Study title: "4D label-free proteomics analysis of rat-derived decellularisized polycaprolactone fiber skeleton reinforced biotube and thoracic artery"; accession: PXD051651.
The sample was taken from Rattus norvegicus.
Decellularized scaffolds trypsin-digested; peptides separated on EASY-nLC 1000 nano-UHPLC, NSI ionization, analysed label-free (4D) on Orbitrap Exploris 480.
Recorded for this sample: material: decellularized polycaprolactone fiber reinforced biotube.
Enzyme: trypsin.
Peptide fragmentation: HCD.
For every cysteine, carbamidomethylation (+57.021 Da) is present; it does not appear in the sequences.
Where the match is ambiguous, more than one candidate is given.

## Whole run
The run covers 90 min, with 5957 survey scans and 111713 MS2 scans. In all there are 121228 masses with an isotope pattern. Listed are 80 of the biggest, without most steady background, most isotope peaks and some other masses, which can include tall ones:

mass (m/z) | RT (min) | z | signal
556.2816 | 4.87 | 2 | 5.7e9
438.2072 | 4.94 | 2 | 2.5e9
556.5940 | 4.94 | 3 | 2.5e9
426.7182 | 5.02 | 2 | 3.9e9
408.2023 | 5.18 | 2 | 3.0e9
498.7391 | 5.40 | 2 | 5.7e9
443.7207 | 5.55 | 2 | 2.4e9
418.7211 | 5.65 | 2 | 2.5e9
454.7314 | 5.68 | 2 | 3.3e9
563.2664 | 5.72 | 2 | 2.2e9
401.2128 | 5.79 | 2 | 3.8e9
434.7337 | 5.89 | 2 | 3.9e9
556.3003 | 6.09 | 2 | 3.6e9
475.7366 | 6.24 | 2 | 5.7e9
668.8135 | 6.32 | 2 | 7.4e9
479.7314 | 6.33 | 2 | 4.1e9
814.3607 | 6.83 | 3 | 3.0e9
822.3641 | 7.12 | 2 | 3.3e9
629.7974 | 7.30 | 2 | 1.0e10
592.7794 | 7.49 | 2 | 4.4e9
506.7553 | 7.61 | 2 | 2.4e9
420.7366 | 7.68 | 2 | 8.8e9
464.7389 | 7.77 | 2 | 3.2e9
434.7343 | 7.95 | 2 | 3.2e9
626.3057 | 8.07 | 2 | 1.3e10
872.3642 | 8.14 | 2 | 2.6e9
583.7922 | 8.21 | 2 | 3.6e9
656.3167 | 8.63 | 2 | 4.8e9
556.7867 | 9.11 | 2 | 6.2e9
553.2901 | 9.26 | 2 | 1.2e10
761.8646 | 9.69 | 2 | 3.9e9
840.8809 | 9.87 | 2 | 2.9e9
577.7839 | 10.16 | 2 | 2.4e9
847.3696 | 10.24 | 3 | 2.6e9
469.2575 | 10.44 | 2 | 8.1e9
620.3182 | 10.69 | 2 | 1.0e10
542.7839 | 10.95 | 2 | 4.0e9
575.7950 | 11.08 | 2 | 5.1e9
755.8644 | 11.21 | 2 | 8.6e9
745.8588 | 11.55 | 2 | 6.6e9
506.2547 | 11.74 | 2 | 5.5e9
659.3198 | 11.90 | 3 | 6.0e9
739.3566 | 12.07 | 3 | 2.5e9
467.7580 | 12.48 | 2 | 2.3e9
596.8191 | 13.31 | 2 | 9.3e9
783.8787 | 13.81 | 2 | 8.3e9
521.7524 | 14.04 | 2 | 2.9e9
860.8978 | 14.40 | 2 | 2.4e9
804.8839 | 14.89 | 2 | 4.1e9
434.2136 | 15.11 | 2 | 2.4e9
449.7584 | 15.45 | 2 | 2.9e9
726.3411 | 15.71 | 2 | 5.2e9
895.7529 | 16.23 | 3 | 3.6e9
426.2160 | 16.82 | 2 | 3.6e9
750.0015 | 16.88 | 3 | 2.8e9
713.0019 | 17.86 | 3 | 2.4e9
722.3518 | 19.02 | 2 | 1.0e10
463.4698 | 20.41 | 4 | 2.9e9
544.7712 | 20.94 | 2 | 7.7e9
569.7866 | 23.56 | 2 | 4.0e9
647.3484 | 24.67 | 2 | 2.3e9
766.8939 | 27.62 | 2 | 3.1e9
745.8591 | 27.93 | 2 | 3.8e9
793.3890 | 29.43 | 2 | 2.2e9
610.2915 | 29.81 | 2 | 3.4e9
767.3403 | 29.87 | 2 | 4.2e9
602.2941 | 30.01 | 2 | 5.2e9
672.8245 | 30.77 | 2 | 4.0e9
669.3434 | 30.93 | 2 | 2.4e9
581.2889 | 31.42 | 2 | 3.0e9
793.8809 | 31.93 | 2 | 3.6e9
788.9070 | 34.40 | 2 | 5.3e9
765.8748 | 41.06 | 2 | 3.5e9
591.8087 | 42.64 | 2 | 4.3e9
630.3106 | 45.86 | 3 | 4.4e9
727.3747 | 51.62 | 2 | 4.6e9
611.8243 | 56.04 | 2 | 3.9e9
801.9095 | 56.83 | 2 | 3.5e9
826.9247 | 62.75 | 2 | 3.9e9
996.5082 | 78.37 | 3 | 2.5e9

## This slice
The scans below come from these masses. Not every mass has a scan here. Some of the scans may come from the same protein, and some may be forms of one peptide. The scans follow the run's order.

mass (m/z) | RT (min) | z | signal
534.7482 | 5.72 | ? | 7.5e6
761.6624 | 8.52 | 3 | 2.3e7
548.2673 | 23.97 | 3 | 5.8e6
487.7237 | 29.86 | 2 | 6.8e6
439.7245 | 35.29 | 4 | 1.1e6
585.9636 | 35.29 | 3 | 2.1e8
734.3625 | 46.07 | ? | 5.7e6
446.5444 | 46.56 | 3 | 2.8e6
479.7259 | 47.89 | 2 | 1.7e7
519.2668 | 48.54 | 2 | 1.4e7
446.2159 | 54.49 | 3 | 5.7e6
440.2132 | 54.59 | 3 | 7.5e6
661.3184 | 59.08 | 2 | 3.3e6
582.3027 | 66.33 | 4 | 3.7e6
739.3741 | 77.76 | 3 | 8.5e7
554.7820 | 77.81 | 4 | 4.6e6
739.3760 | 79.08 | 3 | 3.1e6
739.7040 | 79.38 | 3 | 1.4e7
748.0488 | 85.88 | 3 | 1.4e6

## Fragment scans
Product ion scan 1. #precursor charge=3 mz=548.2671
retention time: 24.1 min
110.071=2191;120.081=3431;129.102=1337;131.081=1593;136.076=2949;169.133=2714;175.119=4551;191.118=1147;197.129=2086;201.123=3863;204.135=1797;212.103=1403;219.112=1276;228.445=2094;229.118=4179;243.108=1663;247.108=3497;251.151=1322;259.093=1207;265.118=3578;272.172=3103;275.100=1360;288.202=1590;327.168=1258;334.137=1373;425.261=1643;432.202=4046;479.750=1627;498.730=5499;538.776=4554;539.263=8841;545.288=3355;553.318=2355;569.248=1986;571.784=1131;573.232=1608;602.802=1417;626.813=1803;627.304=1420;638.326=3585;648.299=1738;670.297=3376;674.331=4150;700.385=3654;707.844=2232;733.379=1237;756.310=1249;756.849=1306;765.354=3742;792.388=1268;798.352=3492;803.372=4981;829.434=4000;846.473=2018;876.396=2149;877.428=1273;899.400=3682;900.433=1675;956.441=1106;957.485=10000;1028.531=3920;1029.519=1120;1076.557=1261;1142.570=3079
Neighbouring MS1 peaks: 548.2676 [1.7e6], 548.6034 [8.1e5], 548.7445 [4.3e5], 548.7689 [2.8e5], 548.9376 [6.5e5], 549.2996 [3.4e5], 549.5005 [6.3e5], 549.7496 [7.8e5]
Top hit: IDGSQNAGAEFQHIR
ID confidence: 0.99
Fragment annotation: immonium H = 110.071 | immonium F = 120.081 | y1 = 175.119 | a2 = 201.123 | b2 = 229.118 | int(NAG) = 243.108 | y2 = 288.202 | y3 = 425.261 | y4 = 553.318 | y10++ = 571.784 | y11-H2O++ = 626.813 | y11-NH3++ = 627.304 | y5 = 700.385 | y13++ = 707.844 | y14-NH3++ = 756.849 | y14++ = 765.354 | y6 = 829.434 | y8 = 957.485 | y9 = 1028.531 | y10 = 1142.570

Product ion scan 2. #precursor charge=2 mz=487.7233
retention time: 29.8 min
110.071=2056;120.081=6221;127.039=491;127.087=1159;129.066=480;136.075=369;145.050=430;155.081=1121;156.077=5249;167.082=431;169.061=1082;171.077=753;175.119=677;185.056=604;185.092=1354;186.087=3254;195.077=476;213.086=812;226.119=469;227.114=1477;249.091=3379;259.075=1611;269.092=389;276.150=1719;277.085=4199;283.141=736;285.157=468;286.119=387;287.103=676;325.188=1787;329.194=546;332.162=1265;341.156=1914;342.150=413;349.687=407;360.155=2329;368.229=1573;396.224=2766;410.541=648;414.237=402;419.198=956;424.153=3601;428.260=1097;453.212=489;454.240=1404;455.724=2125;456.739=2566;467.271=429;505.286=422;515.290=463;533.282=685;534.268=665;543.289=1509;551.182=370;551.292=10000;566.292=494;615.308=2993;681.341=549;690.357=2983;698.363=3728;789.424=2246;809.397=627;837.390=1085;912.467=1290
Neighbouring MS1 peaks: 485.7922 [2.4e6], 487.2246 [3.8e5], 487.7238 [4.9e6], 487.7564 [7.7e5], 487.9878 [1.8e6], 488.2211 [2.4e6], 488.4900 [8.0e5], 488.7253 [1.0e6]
Top hit: M(ox)EFPLNAH
ID confidence: 0.99
Fragment annotation: immonium H = 110.071 | immonium F = 120.081 | y1 = 156.077 | int(NA) = 186.087 | b2-CH4SO = 213.086 | y2 = 227.114 | a2 = 249.091 | b2-H2O = 259.075 | y5++ = 276.150 | b2 = 277.085 | int(PLN) = 325.188 | y3 = 341.156 | y6++ = 349.687 | b3-CH4SO = 360.155 | int(PLNA) = 396.224 | b3 = 424.153 | y4 = 454.240 | parent-CH4SO++ = 455.724 | y5-NH3 = 534.268 | y5 = 551.292 | y6-NH3 = 681.341 | y6 = 698.363 | y7-H2O = 809.397

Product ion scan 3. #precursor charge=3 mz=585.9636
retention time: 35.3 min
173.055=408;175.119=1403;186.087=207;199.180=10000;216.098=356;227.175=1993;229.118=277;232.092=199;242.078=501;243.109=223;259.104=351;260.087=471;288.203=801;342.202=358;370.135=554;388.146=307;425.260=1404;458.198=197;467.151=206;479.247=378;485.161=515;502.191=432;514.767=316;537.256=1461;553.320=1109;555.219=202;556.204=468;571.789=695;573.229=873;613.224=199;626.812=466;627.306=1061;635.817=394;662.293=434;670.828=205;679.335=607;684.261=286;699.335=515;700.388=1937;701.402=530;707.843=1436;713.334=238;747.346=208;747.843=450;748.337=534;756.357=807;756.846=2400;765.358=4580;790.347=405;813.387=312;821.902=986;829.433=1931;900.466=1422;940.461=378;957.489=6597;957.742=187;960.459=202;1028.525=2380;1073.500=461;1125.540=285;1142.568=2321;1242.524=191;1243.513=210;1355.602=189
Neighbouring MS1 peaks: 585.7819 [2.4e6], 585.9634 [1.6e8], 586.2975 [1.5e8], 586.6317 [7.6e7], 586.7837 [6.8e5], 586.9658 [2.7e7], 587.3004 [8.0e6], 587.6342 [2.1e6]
Relative to scan 1, the neutral mass is about 113.09 Da heavier. Shared peaks include scan 1's y5, y6, y8, y9, y10, y10++, y13++ and y14++. Shifted by that mass: that scan's b2 to 342.202 (b3 here).
Top hit: LIDGSQNAGAEFQHIR
ID confidence: 0.99
Fragment annotation: int(DG) = 173.055 | y1 = 175.119 | int(NA) = 186.087 | a2 = 199.180 | int(SQ) = 216.098 | b2 = 227.175 | int(ID) = 229.118 | int(DGS-H2O) = 242.078 | int(QN) = 243.109 | int(DGS) = 260.087 | y2 = 288.203 | b3 = 342.202 | int(DGSQ) = 388.146 | y3 = 425.260 | y8++ = 479.247 | y9++ = 514.767 | y4 = 553.320 | y10++ = 571.789 | y11-H2O++ = 626.812 | y11-NH3++ = 627.306 | y11++ = 635.817 | y12++ = 679.335 | y13-NH3++ = 699.335 | y5 = 700.388 | y13++ = 707.843 | y14-H2O++ = 756.357 | y14-NH3++ = 756.846 | y14++ = 765.358 | y15-NH3++ = 813.387 | y15++ = 821.902 | y6 = 829.433 | y7 = 900.466 | y8-NH3 = 940.461 | y8 = 957.489 | y9 = 1028.525 | y10-NH3 = 1125.540 | y10 = 1142.568

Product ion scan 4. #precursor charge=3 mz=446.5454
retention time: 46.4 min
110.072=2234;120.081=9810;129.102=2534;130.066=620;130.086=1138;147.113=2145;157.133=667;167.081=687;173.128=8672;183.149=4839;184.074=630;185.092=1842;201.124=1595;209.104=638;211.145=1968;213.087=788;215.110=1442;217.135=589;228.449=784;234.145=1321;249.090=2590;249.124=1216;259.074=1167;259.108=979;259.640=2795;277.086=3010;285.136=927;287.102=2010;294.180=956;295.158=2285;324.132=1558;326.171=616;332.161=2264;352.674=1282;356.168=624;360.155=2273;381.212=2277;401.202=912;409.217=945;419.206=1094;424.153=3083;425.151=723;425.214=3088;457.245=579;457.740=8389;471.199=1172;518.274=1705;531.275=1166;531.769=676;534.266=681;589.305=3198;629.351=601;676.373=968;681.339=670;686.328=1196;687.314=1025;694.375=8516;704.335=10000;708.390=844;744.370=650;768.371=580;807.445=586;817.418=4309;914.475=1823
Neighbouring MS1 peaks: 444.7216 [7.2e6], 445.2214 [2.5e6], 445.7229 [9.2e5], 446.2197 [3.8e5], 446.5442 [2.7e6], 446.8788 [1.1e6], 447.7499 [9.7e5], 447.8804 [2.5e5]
Against scan 2, this peptide measures about 363.18 Da heavier. Recurring here: scan 2's b2 and b3. Shifted by that mass, divided by the ion's charge: that scan's y3 to 704.335 (y6 here), y4 to 817.418 (y7 here), y5 to 914.475 (y8 here), y5++ to 457.740 (y8++ here), y6++ to 531.275 (y9++ here).
Top hit: M(ox)EFPLN(deam)AHFSK
ID confidence: 0.99
Fragment annotation: immonium H = 110.072 | immonium F = 120.081 | y1-H2O = 129.102 | y1-NH3 = 130.086 | y1 = 147.113 | int(PL-CO) = 183.149 | int(AH) = 209.104 | int(PL) = 211.145 | b2-CH4SO = 213.087 | y2 = 234.145 | a2 = 249.090 | b2-H2O = 259.074 | y4++ = 259.640 | b2 = 277.086 | int(HF) = 285.136 | y5++ = 295.158 | int(N(deam)AH) = 324.132 | int(PLN(deam)) = 326.171 | y6++ = 352.674 | b3-CH4SO = 360.155 | y3 = 381.212 | y7++ = 409.217 | b3 = 424.153 | parent-CH4SO+++ = 425.214 | y8++ = 457.740 | int(N(deam)AHF) = 471.199 | y4 = 518.274 | y9++ = 531.275 | int(PLN(deam)AH) = 534.266 | y5 = 589.305 | int(PLN(deam)AHF) = 681.339 | y6-H2O = 686.328 | y6-NH3 = 687.314 | y6 = 704.335 | y7 = 817.418 | y8 = 914.475

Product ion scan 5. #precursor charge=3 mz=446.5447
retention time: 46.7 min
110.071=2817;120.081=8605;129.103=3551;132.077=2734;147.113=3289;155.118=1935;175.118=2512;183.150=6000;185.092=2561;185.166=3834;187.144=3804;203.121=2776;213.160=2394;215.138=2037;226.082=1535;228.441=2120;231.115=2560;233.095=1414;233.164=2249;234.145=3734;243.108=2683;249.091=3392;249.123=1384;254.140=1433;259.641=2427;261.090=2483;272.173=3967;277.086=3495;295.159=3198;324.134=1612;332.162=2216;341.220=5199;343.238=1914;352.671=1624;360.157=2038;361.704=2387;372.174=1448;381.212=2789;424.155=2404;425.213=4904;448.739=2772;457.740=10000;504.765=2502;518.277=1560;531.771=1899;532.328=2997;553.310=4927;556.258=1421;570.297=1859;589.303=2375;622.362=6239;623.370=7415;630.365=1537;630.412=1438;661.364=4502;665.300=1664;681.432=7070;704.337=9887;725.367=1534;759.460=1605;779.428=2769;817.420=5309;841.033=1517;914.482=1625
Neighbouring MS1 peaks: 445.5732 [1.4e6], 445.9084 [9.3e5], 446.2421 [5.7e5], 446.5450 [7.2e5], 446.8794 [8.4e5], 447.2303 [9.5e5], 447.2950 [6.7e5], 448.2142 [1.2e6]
Same precursor as scan 4 and at about the same time. The peaks in common include that scan's y4++, y5, y5++, y6, y6++, y7, y8 and y8++.
Top hit: M(ox)EFPLN(deam)AHFSK
ID confidence: 0.99
Fragment annotation: immonium H = 110.071 | immonium F = 120.081 | y1-H2O = 129.103 | y1 = 147.113 | y2 = 234.145 | a2 = 249.091 | y4++ = 259.641 | b2 = 277.086 | y5++ = 295.159 | y6++ = 352.671 | b3-CH4SO = 360.157 | y3 = 381.212 | b3 = 424.155 | parent-CH4SO+++ = 425.213 | y8-H2O++ = 448.739 | y8++ = 457.740 | y4 = 518.277 | b5-CH4SO = 570.297 | y5 = 589.303 | y6 = 704.337 | y7 = 817.420 | y8 = 914.482

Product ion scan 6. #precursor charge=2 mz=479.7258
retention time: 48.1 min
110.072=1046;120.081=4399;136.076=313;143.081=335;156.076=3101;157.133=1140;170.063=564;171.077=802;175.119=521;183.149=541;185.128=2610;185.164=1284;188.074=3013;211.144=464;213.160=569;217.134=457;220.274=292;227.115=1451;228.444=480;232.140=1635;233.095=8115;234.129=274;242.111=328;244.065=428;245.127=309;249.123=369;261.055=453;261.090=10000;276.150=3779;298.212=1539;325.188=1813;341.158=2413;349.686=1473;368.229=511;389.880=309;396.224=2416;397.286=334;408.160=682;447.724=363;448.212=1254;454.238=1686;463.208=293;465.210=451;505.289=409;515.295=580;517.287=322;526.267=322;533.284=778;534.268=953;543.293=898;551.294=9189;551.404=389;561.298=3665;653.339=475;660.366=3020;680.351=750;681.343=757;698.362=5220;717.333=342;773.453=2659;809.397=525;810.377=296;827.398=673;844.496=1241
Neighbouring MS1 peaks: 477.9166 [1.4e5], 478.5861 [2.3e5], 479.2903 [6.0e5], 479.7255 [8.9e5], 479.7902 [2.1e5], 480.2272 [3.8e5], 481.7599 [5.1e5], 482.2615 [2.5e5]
Against scan 2, this peptide measures about 16.00 Da lighter. Recurring here: scan 2's y1, y2, y3, y4, y5, y5++, y6 and y6++. Shifted by that mass: scan 2's b2 to 261.090, b3 to 408.160.
Top hit: MEFPLNAH
ID confidence: 0.99
Fragment annotation: immonium H = 110.072 | immonium F = 120.081 | y1 = 156.076 | int(PL-CO) = 183.149 | int(PL) = 211.144 | int(FP-CO) = 217.134 | y2 = 227.115 | a2 = 233.095 | int(FP) = 245.127 | b2 = 261.090 | y5++ = 276.150 | int(PLN) = 325.188 | y3 = 341.158 | y6++ = 349.686 | int(PLNA) = 396.224 | b3 = 408.160 | y4 = 454.238 | y5-NH3 = 534.268 | y5 = 551.294 | y6-NH3 = 681.343 | y6 = 698.362 | y7-H2O = 809.397 | y7-NH3 = 810.377 | y7 = 827.398

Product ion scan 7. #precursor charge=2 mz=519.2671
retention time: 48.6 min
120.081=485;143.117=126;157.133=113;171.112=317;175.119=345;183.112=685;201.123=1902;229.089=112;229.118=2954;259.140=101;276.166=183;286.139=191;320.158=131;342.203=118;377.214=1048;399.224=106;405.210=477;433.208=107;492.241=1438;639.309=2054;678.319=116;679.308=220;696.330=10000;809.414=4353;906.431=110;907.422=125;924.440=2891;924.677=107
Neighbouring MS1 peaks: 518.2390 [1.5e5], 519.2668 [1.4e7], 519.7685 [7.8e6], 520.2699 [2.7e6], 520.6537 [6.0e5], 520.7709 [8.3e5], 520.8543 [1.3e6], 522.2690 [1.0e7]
Top hit: LDIGFDTTR
ID confidence: 0.99
Fragment annotation: immonium F = 120.081 | int(IG-CO) = 143.117 | int(IG) = 171.112 | y1 = 175.119 | a2 = 201.123 | b2 = 229.118 | y2-NH3 = 259.140 | y2 = 276.166 | int(DIG) = 286.139 | y5++ = 320.158 | b3 = 342.203 | y3 = 377.214 | b4 = 399.224 | y7++ = 405.210 | int(DIGF) = 433.208 | y4 = 492.241 | y5 = 639.309 | y6-H2O = 678.319 | y6-NH3 = 679.308 | y6 = 696.330 | y7 = 809.414 | y8-H2O = 906.431 | y8-NH3 = 907.422 | y8 = 924.440

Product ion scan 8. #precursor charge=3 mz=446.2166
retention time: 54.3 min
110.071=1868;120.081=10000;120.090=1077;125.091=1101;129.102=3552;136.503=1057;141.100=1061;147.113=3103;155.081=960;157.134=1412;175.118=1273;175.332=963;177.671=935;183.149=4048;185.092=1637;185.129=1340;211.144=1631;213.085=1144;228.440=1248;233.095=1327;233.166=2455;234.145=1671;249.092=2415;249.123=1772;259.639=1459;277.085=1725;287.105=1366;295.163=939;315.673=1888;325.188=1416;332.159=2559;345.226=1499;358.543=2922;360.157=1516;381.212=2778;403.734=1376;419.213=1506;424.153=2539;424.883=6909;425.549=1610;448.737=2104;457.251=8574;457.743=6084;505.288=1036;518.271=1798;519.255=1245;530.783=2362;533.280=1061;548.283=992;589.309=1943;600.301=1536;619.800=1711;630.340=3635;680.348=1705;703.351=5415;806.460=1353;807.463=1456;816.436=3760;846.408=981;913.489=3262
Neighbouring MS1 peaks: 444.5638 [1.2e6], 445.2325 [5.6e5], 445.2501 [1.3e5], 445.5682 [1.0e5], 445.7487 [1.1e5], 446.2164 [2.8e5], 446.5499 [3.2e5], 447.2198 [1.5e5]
Compared with scan 5, this peptide measures about 0.98 Da lighter. Shared peaks include that scan's b2, b3, y1, y2, y3, y4, y4++ and y5. Moved by the same mass, divided by the ion's charge: that scan's y6 to 703.351, y7 to 816.436, y8 to 913.489, y8++ to 457.251.
Top hit: M(ox)EFPLNAHFSK
ID confidence: 0.99
Fragment annotation: immonium H = 110.071 | immonium F = 120.081 | y1-H2O = 129.102 | y1 = 147.113 | int(PL-CO) = 183.149 | int(PL) = 211.144 | b2-CH4SO = 213.085 | y2 = 234.145 | a2 = 249.092 | y4++ = 259.639 | b2 = 277.085 | int(PLN) = 325.188 | b3-CH4SO = 360.157 | y3 = 381.212 | b3 = 424.153 | parent-CH4SO+++ = 424.883 | y8-NH3++ = 448.737 | y8++ = 457.251 | y4 = 518.271 | y9++ = 530.783 | int(PLNAH) = 533.280 | y5 = 589.309 | int(PLNAHF) = 680.348 | y6 = 703.351 | y7 = 816.436 | y8 = 913.489

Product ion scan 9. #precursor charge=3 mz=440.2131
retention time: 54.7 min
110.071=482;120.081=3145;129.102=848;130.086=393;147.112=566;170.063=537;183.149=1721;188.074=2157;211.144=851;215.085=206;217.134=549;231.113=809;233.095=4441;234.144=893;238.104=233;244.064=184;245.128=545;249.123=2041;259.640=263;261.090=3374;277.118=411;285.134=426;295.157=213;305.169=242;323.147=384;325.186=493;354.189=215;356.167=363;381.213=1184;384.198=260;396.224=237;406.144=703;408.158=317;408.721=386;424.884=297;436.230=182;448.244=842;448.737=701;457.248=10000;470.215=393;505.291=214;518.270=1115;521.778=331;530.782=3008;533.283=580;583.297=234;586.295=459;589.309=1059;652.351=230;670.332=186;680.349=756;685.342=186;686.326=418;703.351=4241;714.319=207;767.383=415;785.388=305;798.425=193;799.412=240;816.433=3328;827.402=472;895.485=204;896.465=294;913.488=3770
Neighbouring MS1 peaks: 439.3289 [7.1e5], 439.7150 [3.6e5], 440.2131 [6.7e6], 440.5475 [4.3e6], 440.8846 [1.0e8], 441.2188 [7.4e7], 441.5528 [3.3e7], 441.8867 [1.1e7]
Compared with scan 8, the neutral mass is about 18.01 Da lighter. Shared peaks include that scan's y4, y4++, y5, y6, y7, y8, y8++ and y9++. Shifted by that mass: scan 8's b3 to 406.144.
Top hit: M(ox)E(-h2o)FPLNAHFSK
ID confidence: 0.90
Fragment annotation: immonium H = 110.071 | immonium F = 120.081 | y1-H2O = 129.102 | y1-NH3 = 130.086 | y1 = 147.112 | int(PL-CO) = 183.149 | int(PL) = 211.144 | int(FP-CO) = 217.134 | y2 = 234.144 | int(FP) = 245.128 | y4++ = 259.640 | int(HF) = 285.134 | y5++ = 295.157 | y8+++ = 305.169 | int(NAH) = 323.147 | int(PLN) = 325.186 | y9+++ = 354.189 | y3 = 381.213 | int(PLNA) = 396.224 | b3 = 406.144 | y7++ = 408.721 | int(LNAH) = 436.230 | y8-H2O++ = 448.244 | y8-NH3++ = 448.737 | y8++ = 457.248 | int(NAHF) = 470.215 | y4 = 518.270 | y9-H2O++ = 521.778 | y9++ = 530.782 | int(PLNAH) = 533.283 | y10++ = 586.295 | y5 = 589.309 | int(PLNAHF) = 680.349 | y6-H2O = 685.342 | y6-NH3 = 686.326 | y6 = 703.351 | y7-H2O = 798.425 | y7-NH3 = 799.412 | y7 = 816.433 | y8-H2O = 895.485 | y8-NH3 = 896.465 | y8 = 913.488

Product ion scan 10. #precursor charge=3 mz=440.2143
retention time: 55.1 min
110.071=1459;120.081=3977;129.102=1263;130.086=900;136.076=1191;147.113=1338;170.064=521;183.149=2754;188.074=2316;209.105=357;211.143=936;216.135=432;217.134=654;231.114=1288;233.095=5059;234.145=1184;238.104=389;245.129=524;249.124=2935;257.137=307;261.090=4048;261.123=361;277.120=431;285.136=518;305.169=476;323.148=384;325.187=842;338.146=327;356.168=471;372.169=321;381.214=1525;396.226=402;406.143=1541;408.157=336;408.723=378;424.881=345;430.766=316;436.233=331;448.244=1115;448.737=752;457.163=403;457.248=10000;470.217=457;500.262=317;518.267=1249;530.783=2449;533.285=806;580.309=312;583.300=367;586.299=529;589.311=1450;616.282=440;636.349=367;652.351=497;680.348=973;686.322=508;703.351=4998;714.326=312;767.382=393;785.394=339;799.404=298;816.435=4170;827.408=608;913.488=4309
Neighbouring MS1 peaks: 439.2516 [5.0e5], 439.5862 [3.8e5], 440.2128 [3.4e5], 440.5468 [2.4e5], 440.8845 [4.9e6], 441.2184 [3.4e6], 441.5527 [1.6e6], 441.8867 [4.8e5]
Same precursor as scan 9 and at about the same time. Shared peaks include that scan's y6, y7, y7++, y8, y8++, y8+++, y9++ and y10++.
Top hit: M(ox)E(-h2o)FPLNAHFSK
ID confidence: 0.90
Fragment annotation: immonium H = 110.071 | immonium F = 120.081 | y1-H2O = 129.102 | y1-NH3 = 130.086 | y1 = 147.113 | int(PL-CO) = 183.149 | int(AH) = 209.105 | int(PL) = 211.143 | y2-H2O = 216.135 | int(FP-CO) = 217.134 | y2 = 234.145 | int(FP) = 245.129 | int(HF) = 285.136 | y8+++ = 305.169 | int(NAH) = 323.148 | int(PLN) = 325.187 | int(HFS) = 372.169 | y3 = 381.214 | int(PLNA) = 396.226 | b3 = 406.143 | y7++ = 408.723 | int(LNAH) = 436.233 | y8-H2O++ = 448.244 | y8-NH3++ = 448.737 | y8++ = 457.248 | int(NAHF) = 470.217 | y4-H2O = 500.262 | y4 = 518.267 | y9++ = 530.783 | int(PLNAH) = 533.285 | y10++ = 586.299 | y5 = 589.311 | b5 = 616.282 | int(PLNAHF) = 680.348 | y6-NH3 = 686.322 | y6 = 703.351 | y7-NH3 = 799.404 | y7 = 816.435 | y8 = 913.488

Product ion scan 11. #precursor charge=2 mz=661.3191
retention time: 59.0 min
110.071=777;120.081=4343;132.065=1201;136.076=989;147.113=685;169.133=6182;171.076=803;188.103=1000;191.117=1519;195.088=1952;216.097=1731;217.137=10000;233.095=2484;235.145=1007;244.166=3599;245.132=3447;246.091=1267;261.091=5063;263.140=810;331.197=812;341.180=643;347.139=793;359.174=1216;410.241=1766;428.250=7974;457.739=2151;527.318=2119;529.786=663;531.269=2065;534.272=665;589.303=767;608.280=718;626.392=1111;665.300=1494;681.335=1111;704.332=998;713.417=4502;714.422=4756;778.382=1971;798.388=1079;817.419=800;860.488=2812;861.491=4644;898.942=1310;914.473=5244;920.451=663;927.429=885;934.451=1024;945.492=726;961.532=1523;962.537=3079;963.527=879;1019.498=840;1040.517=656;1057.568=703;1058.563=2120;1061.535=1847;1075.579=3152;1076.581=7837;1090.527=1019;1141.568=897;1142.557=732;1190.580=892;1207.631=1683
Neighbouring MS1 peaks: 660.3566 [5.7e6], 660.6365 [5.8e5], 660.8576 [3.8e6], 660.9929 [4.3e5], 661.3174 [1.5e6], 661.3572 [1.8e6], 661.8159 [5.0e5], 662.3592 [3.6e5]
Against scan 5, the neutral mass is about 15.99 Da lighter. Recurring here: that scan's y1, y5, y6, y7, y8 and y8++. Shifted by that mass: scan 5's b2 to 261.091.
Top hit: MEFPLN(deam)AHFSK
ID confidence: 0.95
Fragment annotation: immonium H = 110.071 | immonium F = 120.081 | y1 = 147.113 | a2 = 233.095 | b2 = 261.091 | y8++ = 457.739 | y9++ = 531.269 | y5 = 589.303 | int(PLN(deam)AHF) = 681.335 | y6 = 704.332 | y7 = 817.419 | y8 = 914.473 | y9 = 1061.535 | y10 = 1190.580

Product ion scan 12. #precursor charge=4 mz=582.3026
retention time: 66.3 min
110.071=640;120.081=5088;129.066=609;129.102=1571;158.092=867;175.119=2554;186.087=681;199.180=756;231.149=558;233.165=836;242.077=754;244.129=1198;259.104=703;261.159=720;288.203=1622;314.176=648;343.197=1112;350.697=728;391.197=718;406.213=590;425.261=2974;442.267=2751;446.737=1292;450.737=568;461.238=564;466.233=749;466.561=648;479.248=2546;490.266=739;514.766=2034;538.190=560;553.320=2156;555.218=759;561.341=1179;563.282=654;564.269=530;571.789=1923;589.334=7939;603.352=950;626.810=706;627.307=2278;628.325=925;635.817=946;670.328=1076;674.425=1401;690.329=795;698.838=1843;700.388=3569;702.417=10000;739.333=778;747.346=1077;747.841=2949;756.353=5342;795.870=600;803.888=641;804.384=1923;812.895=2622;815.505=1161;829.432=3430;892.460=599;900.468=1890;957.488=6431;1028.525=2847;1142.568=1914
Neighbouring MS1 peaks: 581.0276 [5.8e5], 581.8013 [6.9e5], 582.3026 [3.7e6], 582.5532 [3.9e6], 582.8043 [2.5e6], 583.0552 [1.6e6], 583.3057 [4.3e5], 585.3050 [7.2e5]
Relative to scan 3, the neutral mass is about 570.31 Da heavier. Recurring here: that scan's y7, y8, y8++, y9, y9++, y10, y10++ and y11++.
Top hit: KDVVFLIDGS(-h2o)QNAGAEFQHIR
ID confidence: 0.90
Fragment annotation: immonium H = 110.071 | immonium F = 120.081 | int(AG) = 129.066 | y1-NH3 = 158.092 | y1 = 175.119 | int(NA) = 186.087 | int(FL-CO) = 233.165 | int(DGS(-h2o)) = 242.077 | b2 = 244.129 | int(FL) = 261.159 | y2 = 288.203 | b3 = 343.197 | y5++ = 350.697 | y6-H2O++ = 406.213 | y3 = 425.261 | b4 = 442.267 | y7++ = 450.737 | int(DVVF) = 461.238 | y13+++ = 466.233 | y8++ = 479.248 | y9++ = 514.766 | y4 = 553.320 | a5 = 561.341 | y10++ = 571.789 | b5 = 589.334 | y11-H2O++ = 626.810 | y11-NH3++ = 627.307 | y11++ = 635.817 | y12++ = 670.328 | a6 = 674.425 | y13-NH3++ = 690.329 | y13++ = 698.838 | y5 = 700.388 | b6 = 702.417 | y14-H2O++ = 747.346 | y14-NH3++ = 747.841 | y14++ = 756.353 | y15-H2O++ = 803.888 | y15-NH3++ = 804.384 | y15++ = 812.895 | b7 = 815.505 | y6 = 829.432 | y7 = 900.468 | y8 = 957.488 | y9 = 1028.525 | y10 = 1142.568

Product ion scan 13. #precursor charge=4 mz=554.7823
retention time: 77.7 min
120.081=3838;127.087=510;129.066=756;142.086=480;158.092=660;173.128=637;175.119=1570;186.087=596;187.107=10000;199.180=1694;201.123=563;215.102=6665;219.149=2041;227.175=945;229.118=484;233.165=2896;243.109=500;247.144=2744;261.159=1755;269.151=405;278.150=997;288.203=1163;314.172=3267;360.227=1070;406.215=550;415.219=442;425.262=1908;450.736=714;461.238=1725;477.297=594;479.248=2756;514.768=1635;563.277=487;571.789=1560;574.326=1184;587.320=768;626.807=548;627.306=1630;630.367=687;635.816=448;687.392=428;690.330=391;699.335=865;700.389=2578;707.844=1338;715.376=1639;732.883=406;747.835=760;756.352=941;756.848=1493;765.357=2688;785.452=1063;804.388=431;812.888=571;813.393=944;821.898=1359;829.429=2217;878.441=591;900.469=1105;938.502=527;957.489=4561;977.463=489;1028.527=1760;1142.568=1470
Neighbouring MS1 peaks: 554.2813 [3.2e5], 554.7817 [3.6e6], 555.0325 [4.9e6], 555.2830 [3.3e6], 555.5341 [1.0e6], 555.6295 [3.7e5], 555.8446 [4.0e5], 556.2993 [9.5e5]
Against scan 3, the neutral mass is about 460.23 Da heavier. Shared peaks include scan 3's y9, y9++, y10, y10++, y11++, y13++, y14++ and y15++.
Top hit: DVVFLIDGSQNAGAEFQHIR
ID confidence: 0.99
Fragment annotation: immonium F = 120.081 | int(AG) = 129.066 | y1-NH3 = 158.092 | y1 = 175.119 | int(NA) = 186.087 | a2 = 187.107 | int(LI-CO) = 199.180 | int(ID-CO) = 201.123 | b2 = 215.102 | int(VF-CO) = 219.149 | int(LI) = 227.175 | int(ID) = 229.118 | int(FL-CO) = 233.165 | int(QN) = 243.109 | int(VF) = 247.144 | int(FL) = 261.159 | y2 = 288.203 | b3 = 314.172 | int(VFL) = 360.227 | y6-H2O++ = 406.215 | y6++ = 415.219 | y3 = 425.262 | y7++ = 450.736 | b4 = 461.238 | y8++ = 479.248 | y9++ = 514.768 | y10-NH3++ = 563.277 | y10++ = 571.789 | b5 = 574.326 | y11-H2O++ = 626.807 | y11-NH3++ = 627.306 | y11++ = 635.816 | y13-NH3++ = 699.335 | y5 = 700.389 | y13++ = 707.844 | y14-H2O++ = 756.352 | y14-NH3++ = 756.848 | y14++ = 765.357 | y15-H2O++ = 812.888 | y15-NH3++ = 813.393 | y15++ = 821.898 | y6 = 829.429 | y16++ = 878.441 | y7 = 900.469 | y8 = 957.489 | y9 = 1028.527 | y10 = 1142.568

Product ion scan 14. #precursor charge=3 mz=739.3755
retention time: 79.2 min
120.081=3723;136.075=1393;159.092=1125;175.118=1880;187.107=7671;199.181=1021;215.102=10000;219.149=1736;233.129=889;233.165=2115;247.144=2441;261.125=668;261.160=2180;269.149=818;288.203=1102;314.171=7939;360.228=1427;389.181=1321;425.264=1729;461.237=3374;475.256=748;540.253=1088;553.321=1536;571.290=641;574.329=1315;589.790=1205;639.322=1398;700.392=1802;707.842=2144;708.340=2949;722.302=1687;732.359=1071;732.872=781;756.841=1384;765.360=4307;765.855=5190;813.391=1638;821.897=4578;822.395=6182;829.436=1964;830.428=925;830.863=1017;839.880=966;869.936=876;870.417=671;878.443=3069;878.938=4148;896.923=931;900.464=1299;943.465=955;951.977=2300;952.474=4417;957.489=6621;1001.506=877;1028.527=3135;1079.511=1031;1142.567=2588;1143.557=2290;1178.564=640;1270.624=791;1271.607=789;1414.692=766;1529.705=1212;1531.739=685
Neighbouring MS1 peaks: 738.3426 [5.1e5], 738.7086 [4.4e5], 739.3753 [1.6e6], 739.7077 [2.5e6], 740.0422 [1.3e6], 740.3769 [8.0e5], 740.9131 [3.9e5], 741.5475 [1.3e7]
Same neutral mass as scan 13, at another charge. The peaks in common include scan 13's y7, y8, y9, y10, y13++, y14++, y15++ and y16++.
Top hit: DVVFLIDGSQNAGAEFQHIR
ID confidence: 0.99
Fragment annotation: immonium F = 120.081 | y1 = 175.118 | a2 = 187.107 | b2 = 215.102 | int(VF-CO) = 219.149 | int(FL-CO) = 233.165 | int(VF) = 247.144 | int(FL) = 261.160 | y2 = 288.203 | b3 = 314.171 | int(VFL) = 360.228 | y3 = 425.264 | b4 = 461.237 | y4 = 553.321 | b5 = 574.329 | y5 = 700.392 | y13++ = 707.842 | y13++ 13C = 708.340 | y14-NH3++ = 756.841 | y14++ = 765.360 | y14++ 13C = 765.855 | y15-NH3++ = 813.391 | y15++ = 821.897 | y15++ 13C = 822.395 | y6 = 829.436 | y16-NH3++ = 869.936 | y16++ = 878.443 | y16++ 13C = 878.938 | y7 = 900.464 | y17-NH3++ = 943.465 | y17++ = 951.977 | y17++ 13C = 952.474 | y8 = 957.489 | y18++ = 1001.506 | y9 = 1028.527 | y10 = 1142.567 | y11 = 1270.624 | y13 = 1414.692 | y14 = 1529.705

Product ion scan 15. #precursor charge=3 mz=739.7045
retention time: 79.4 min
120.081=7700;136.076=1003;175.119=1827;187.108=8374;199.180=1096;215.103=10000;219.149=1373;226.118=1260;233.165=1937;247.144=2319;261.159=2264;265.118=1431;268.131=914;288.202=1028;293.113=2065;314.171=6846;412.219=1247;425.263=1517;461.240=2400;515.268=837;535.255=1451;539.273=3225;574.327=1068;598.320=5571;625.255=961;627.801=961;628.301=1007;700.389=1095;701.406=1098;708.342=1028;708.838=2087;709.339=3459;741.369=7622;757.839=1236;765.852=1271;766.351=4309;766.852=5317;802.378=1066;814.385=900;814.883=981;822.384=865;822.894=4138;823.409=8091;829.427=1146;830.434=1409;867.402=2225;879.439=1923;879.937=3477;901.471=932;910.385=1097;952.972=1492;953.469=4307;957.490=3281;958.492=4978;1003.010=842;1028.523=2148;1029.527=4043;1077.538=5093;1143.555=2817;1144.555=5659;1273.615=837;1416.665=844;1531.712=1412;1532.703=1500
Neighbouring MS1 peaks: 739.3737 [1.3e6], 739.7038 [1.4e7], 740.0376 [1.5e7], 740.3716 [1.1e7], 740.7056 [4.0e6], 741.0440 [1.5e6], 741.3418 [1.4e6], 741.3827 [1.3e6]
Relative to scan 14, the neutral mass is about 0.99 Da heavier. The peaks in common include that scan's b5, y1, y2, y3, y5, y6, y8 and y9. Moved by the same mass, divided by the ion's charge: that scan's y10 to 1143.555, y13++ to 708.342, y14++ to 765.852, y15++ to 822.384.
Top hit: DVVFLIDGSQN(deam)AGAEFQHIR
ID confidence: 0.98
Fragment annotation: immonium F = 120.081 | y1 = 175.119 | a2 = 187.108 | b2 = 215.103 | y2 = 288.202 | b3 = 314.171 | y3 = 425.263 | b4 = 461.240 | b5 = 574.327 | y11-NH3++ = 627.801 | y11-NH3++ 13C = 628.301 | y5 = 700.389 | y13++ = 708.342 | y14++ = 765.852 | y15++ = 822.384 | y6 = 829.427 | y8 = 957.490 | y9 = 1028.523 | y10 = 1143.555

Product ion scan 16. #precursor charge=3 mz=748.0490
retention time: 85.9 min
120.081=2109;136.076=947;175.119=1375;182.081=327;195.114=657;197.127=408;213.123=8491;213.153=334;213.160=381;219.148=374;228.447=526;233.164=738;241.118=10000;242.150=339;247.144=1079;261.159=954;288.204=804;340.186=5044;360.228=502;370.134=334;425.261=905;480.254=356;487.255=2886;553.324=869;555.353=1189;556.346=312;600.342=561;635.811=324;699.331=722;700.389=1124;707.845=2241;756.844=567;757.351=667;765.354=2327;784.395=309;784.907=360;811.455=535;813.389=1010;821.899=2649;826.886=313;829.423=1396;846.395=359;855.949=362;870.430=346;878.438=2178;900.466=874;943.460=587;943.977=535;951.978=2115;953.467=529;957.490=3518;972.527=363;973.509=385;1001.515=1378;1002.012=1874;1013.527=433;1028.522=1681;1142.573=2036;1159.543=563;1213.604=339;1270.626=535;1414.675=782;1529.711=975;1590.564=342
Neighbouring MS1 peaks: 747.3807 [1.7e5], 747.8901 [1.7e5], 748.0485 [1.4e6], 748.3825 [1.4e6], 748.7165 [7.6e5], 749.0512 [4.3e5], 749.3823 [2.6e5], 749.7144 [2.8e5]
Compared with scan 14, the neutral mass is about 26.02 Da heavier. Shared peaks include scan 14's y13, y13++, y14, y14++, y15++, y16++, y17++ and y18++. Moved by the same mass: scan 14's b2 to 241.118, b3 to 340.186, b4 to 487.255, b5 to 600.342.
Top hit: (+26)-DVVFLIDGSQNAGAEFQHIR
ID confidence: 0.85
Fragment annotation: immonium F = 120.081 | y1 = 175.119 | a2 = 213.123 | int(VF-CO) = 219.148 | int(FL-CO) = 233.164 | b2 = 241.118 | int(VF) = 247.144 | int(FL) = 261.159 | y2 = 288.204 | b3 = 340.186 | int(VFL) = 360.228 | y3 = 425.261 | b4 = 487.255 | y4 = 553.324 | b5 = 600.342 | y11++ = 635.811 | y13-NH3++ = 699.331 | y5 = 700.389 | y13++ = 707.845 | y14-NH3++ = 756.844 | y14-NH3++ 13C = 757.351 | y14++ = 765.354 | y15-NH3++ = 813.389 | y15++ = 821.899 | y6 = 829.423 | y16++ = 878.438 | y7 = 900.466 | y17-NH3++ = 943.460 | y17++ = 951.978 | y8 = 957.490 | y18++ = 1001.515 | y18++ 13C = 1002.012 | y9 = 1028.522 | y10 = 1142.573 | y11 = 1270.626 | y13 = 1414.675 | y14 = 1529.711

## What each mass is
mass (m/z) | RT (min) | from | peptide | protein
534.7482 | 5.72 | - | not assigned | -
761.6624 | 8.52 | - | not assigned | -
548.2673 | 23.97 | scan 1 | IDGSQNAGAEFQHIR | Col6a3
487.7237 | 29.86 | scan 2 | M(ox)EFPLNAH | Col6a3
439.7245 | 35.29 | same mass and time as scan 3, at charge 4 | LIDGSQNAGAEFQHIR | Col6a3
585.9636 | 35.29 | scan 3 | LIDGSQNAGAEFQHIR | Col6a3
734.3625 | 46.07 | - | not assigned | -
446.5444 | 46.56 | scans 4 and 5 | M(ox)EFPLN(deam)AHFSK | Col6a3
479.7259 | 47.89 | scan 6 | MEFPLNAH | Col6a3
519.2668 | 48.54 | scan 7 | LDIGFDTTR | Col6a3
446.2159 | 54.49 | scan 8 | M(ox)EFPLNAHFSK | Col6a3
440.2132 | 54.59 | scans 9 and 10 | M(ox)E(-h2o)FPLNAHFSK | Col6a3
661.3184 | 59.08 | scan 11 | MEFPLN(deam)AHFSK | Col6a3
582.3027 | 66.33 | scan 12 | KDVVFLIDGS(-h2o)QNAGAEFQHIR | Col6a3
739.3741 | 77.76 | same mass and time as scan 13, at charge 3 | DVVFLIDGSQNAGAEFQHIR | Col6a3
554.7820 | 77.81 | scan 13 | DVVFLIDGSQNAGAEFQHIR | Col6a3
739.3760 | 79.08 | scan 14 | DVVFLIDGSQNAGAEFQHIR | Col6a3
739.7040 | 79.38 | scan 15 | DVVFLIDGSQN(deam)AGAEFQHIR | Col6a3
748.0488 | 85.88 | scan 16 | (+26)-DVVFLIDGSQNAGAEFQHIR | Col6a3

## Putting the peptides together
- Scans 1, 2, 3, 4, 5, 6, 7, 8, 9, 10, 11, 12, 13, 14, 15 and 16: 7 peptides of Collagen alpha-3(VI) chain (Col6a3, A0A8I6AHL9). These scans cover residues 1230-1250, 1260-1268 and 1280-1290 of its 3316 residues.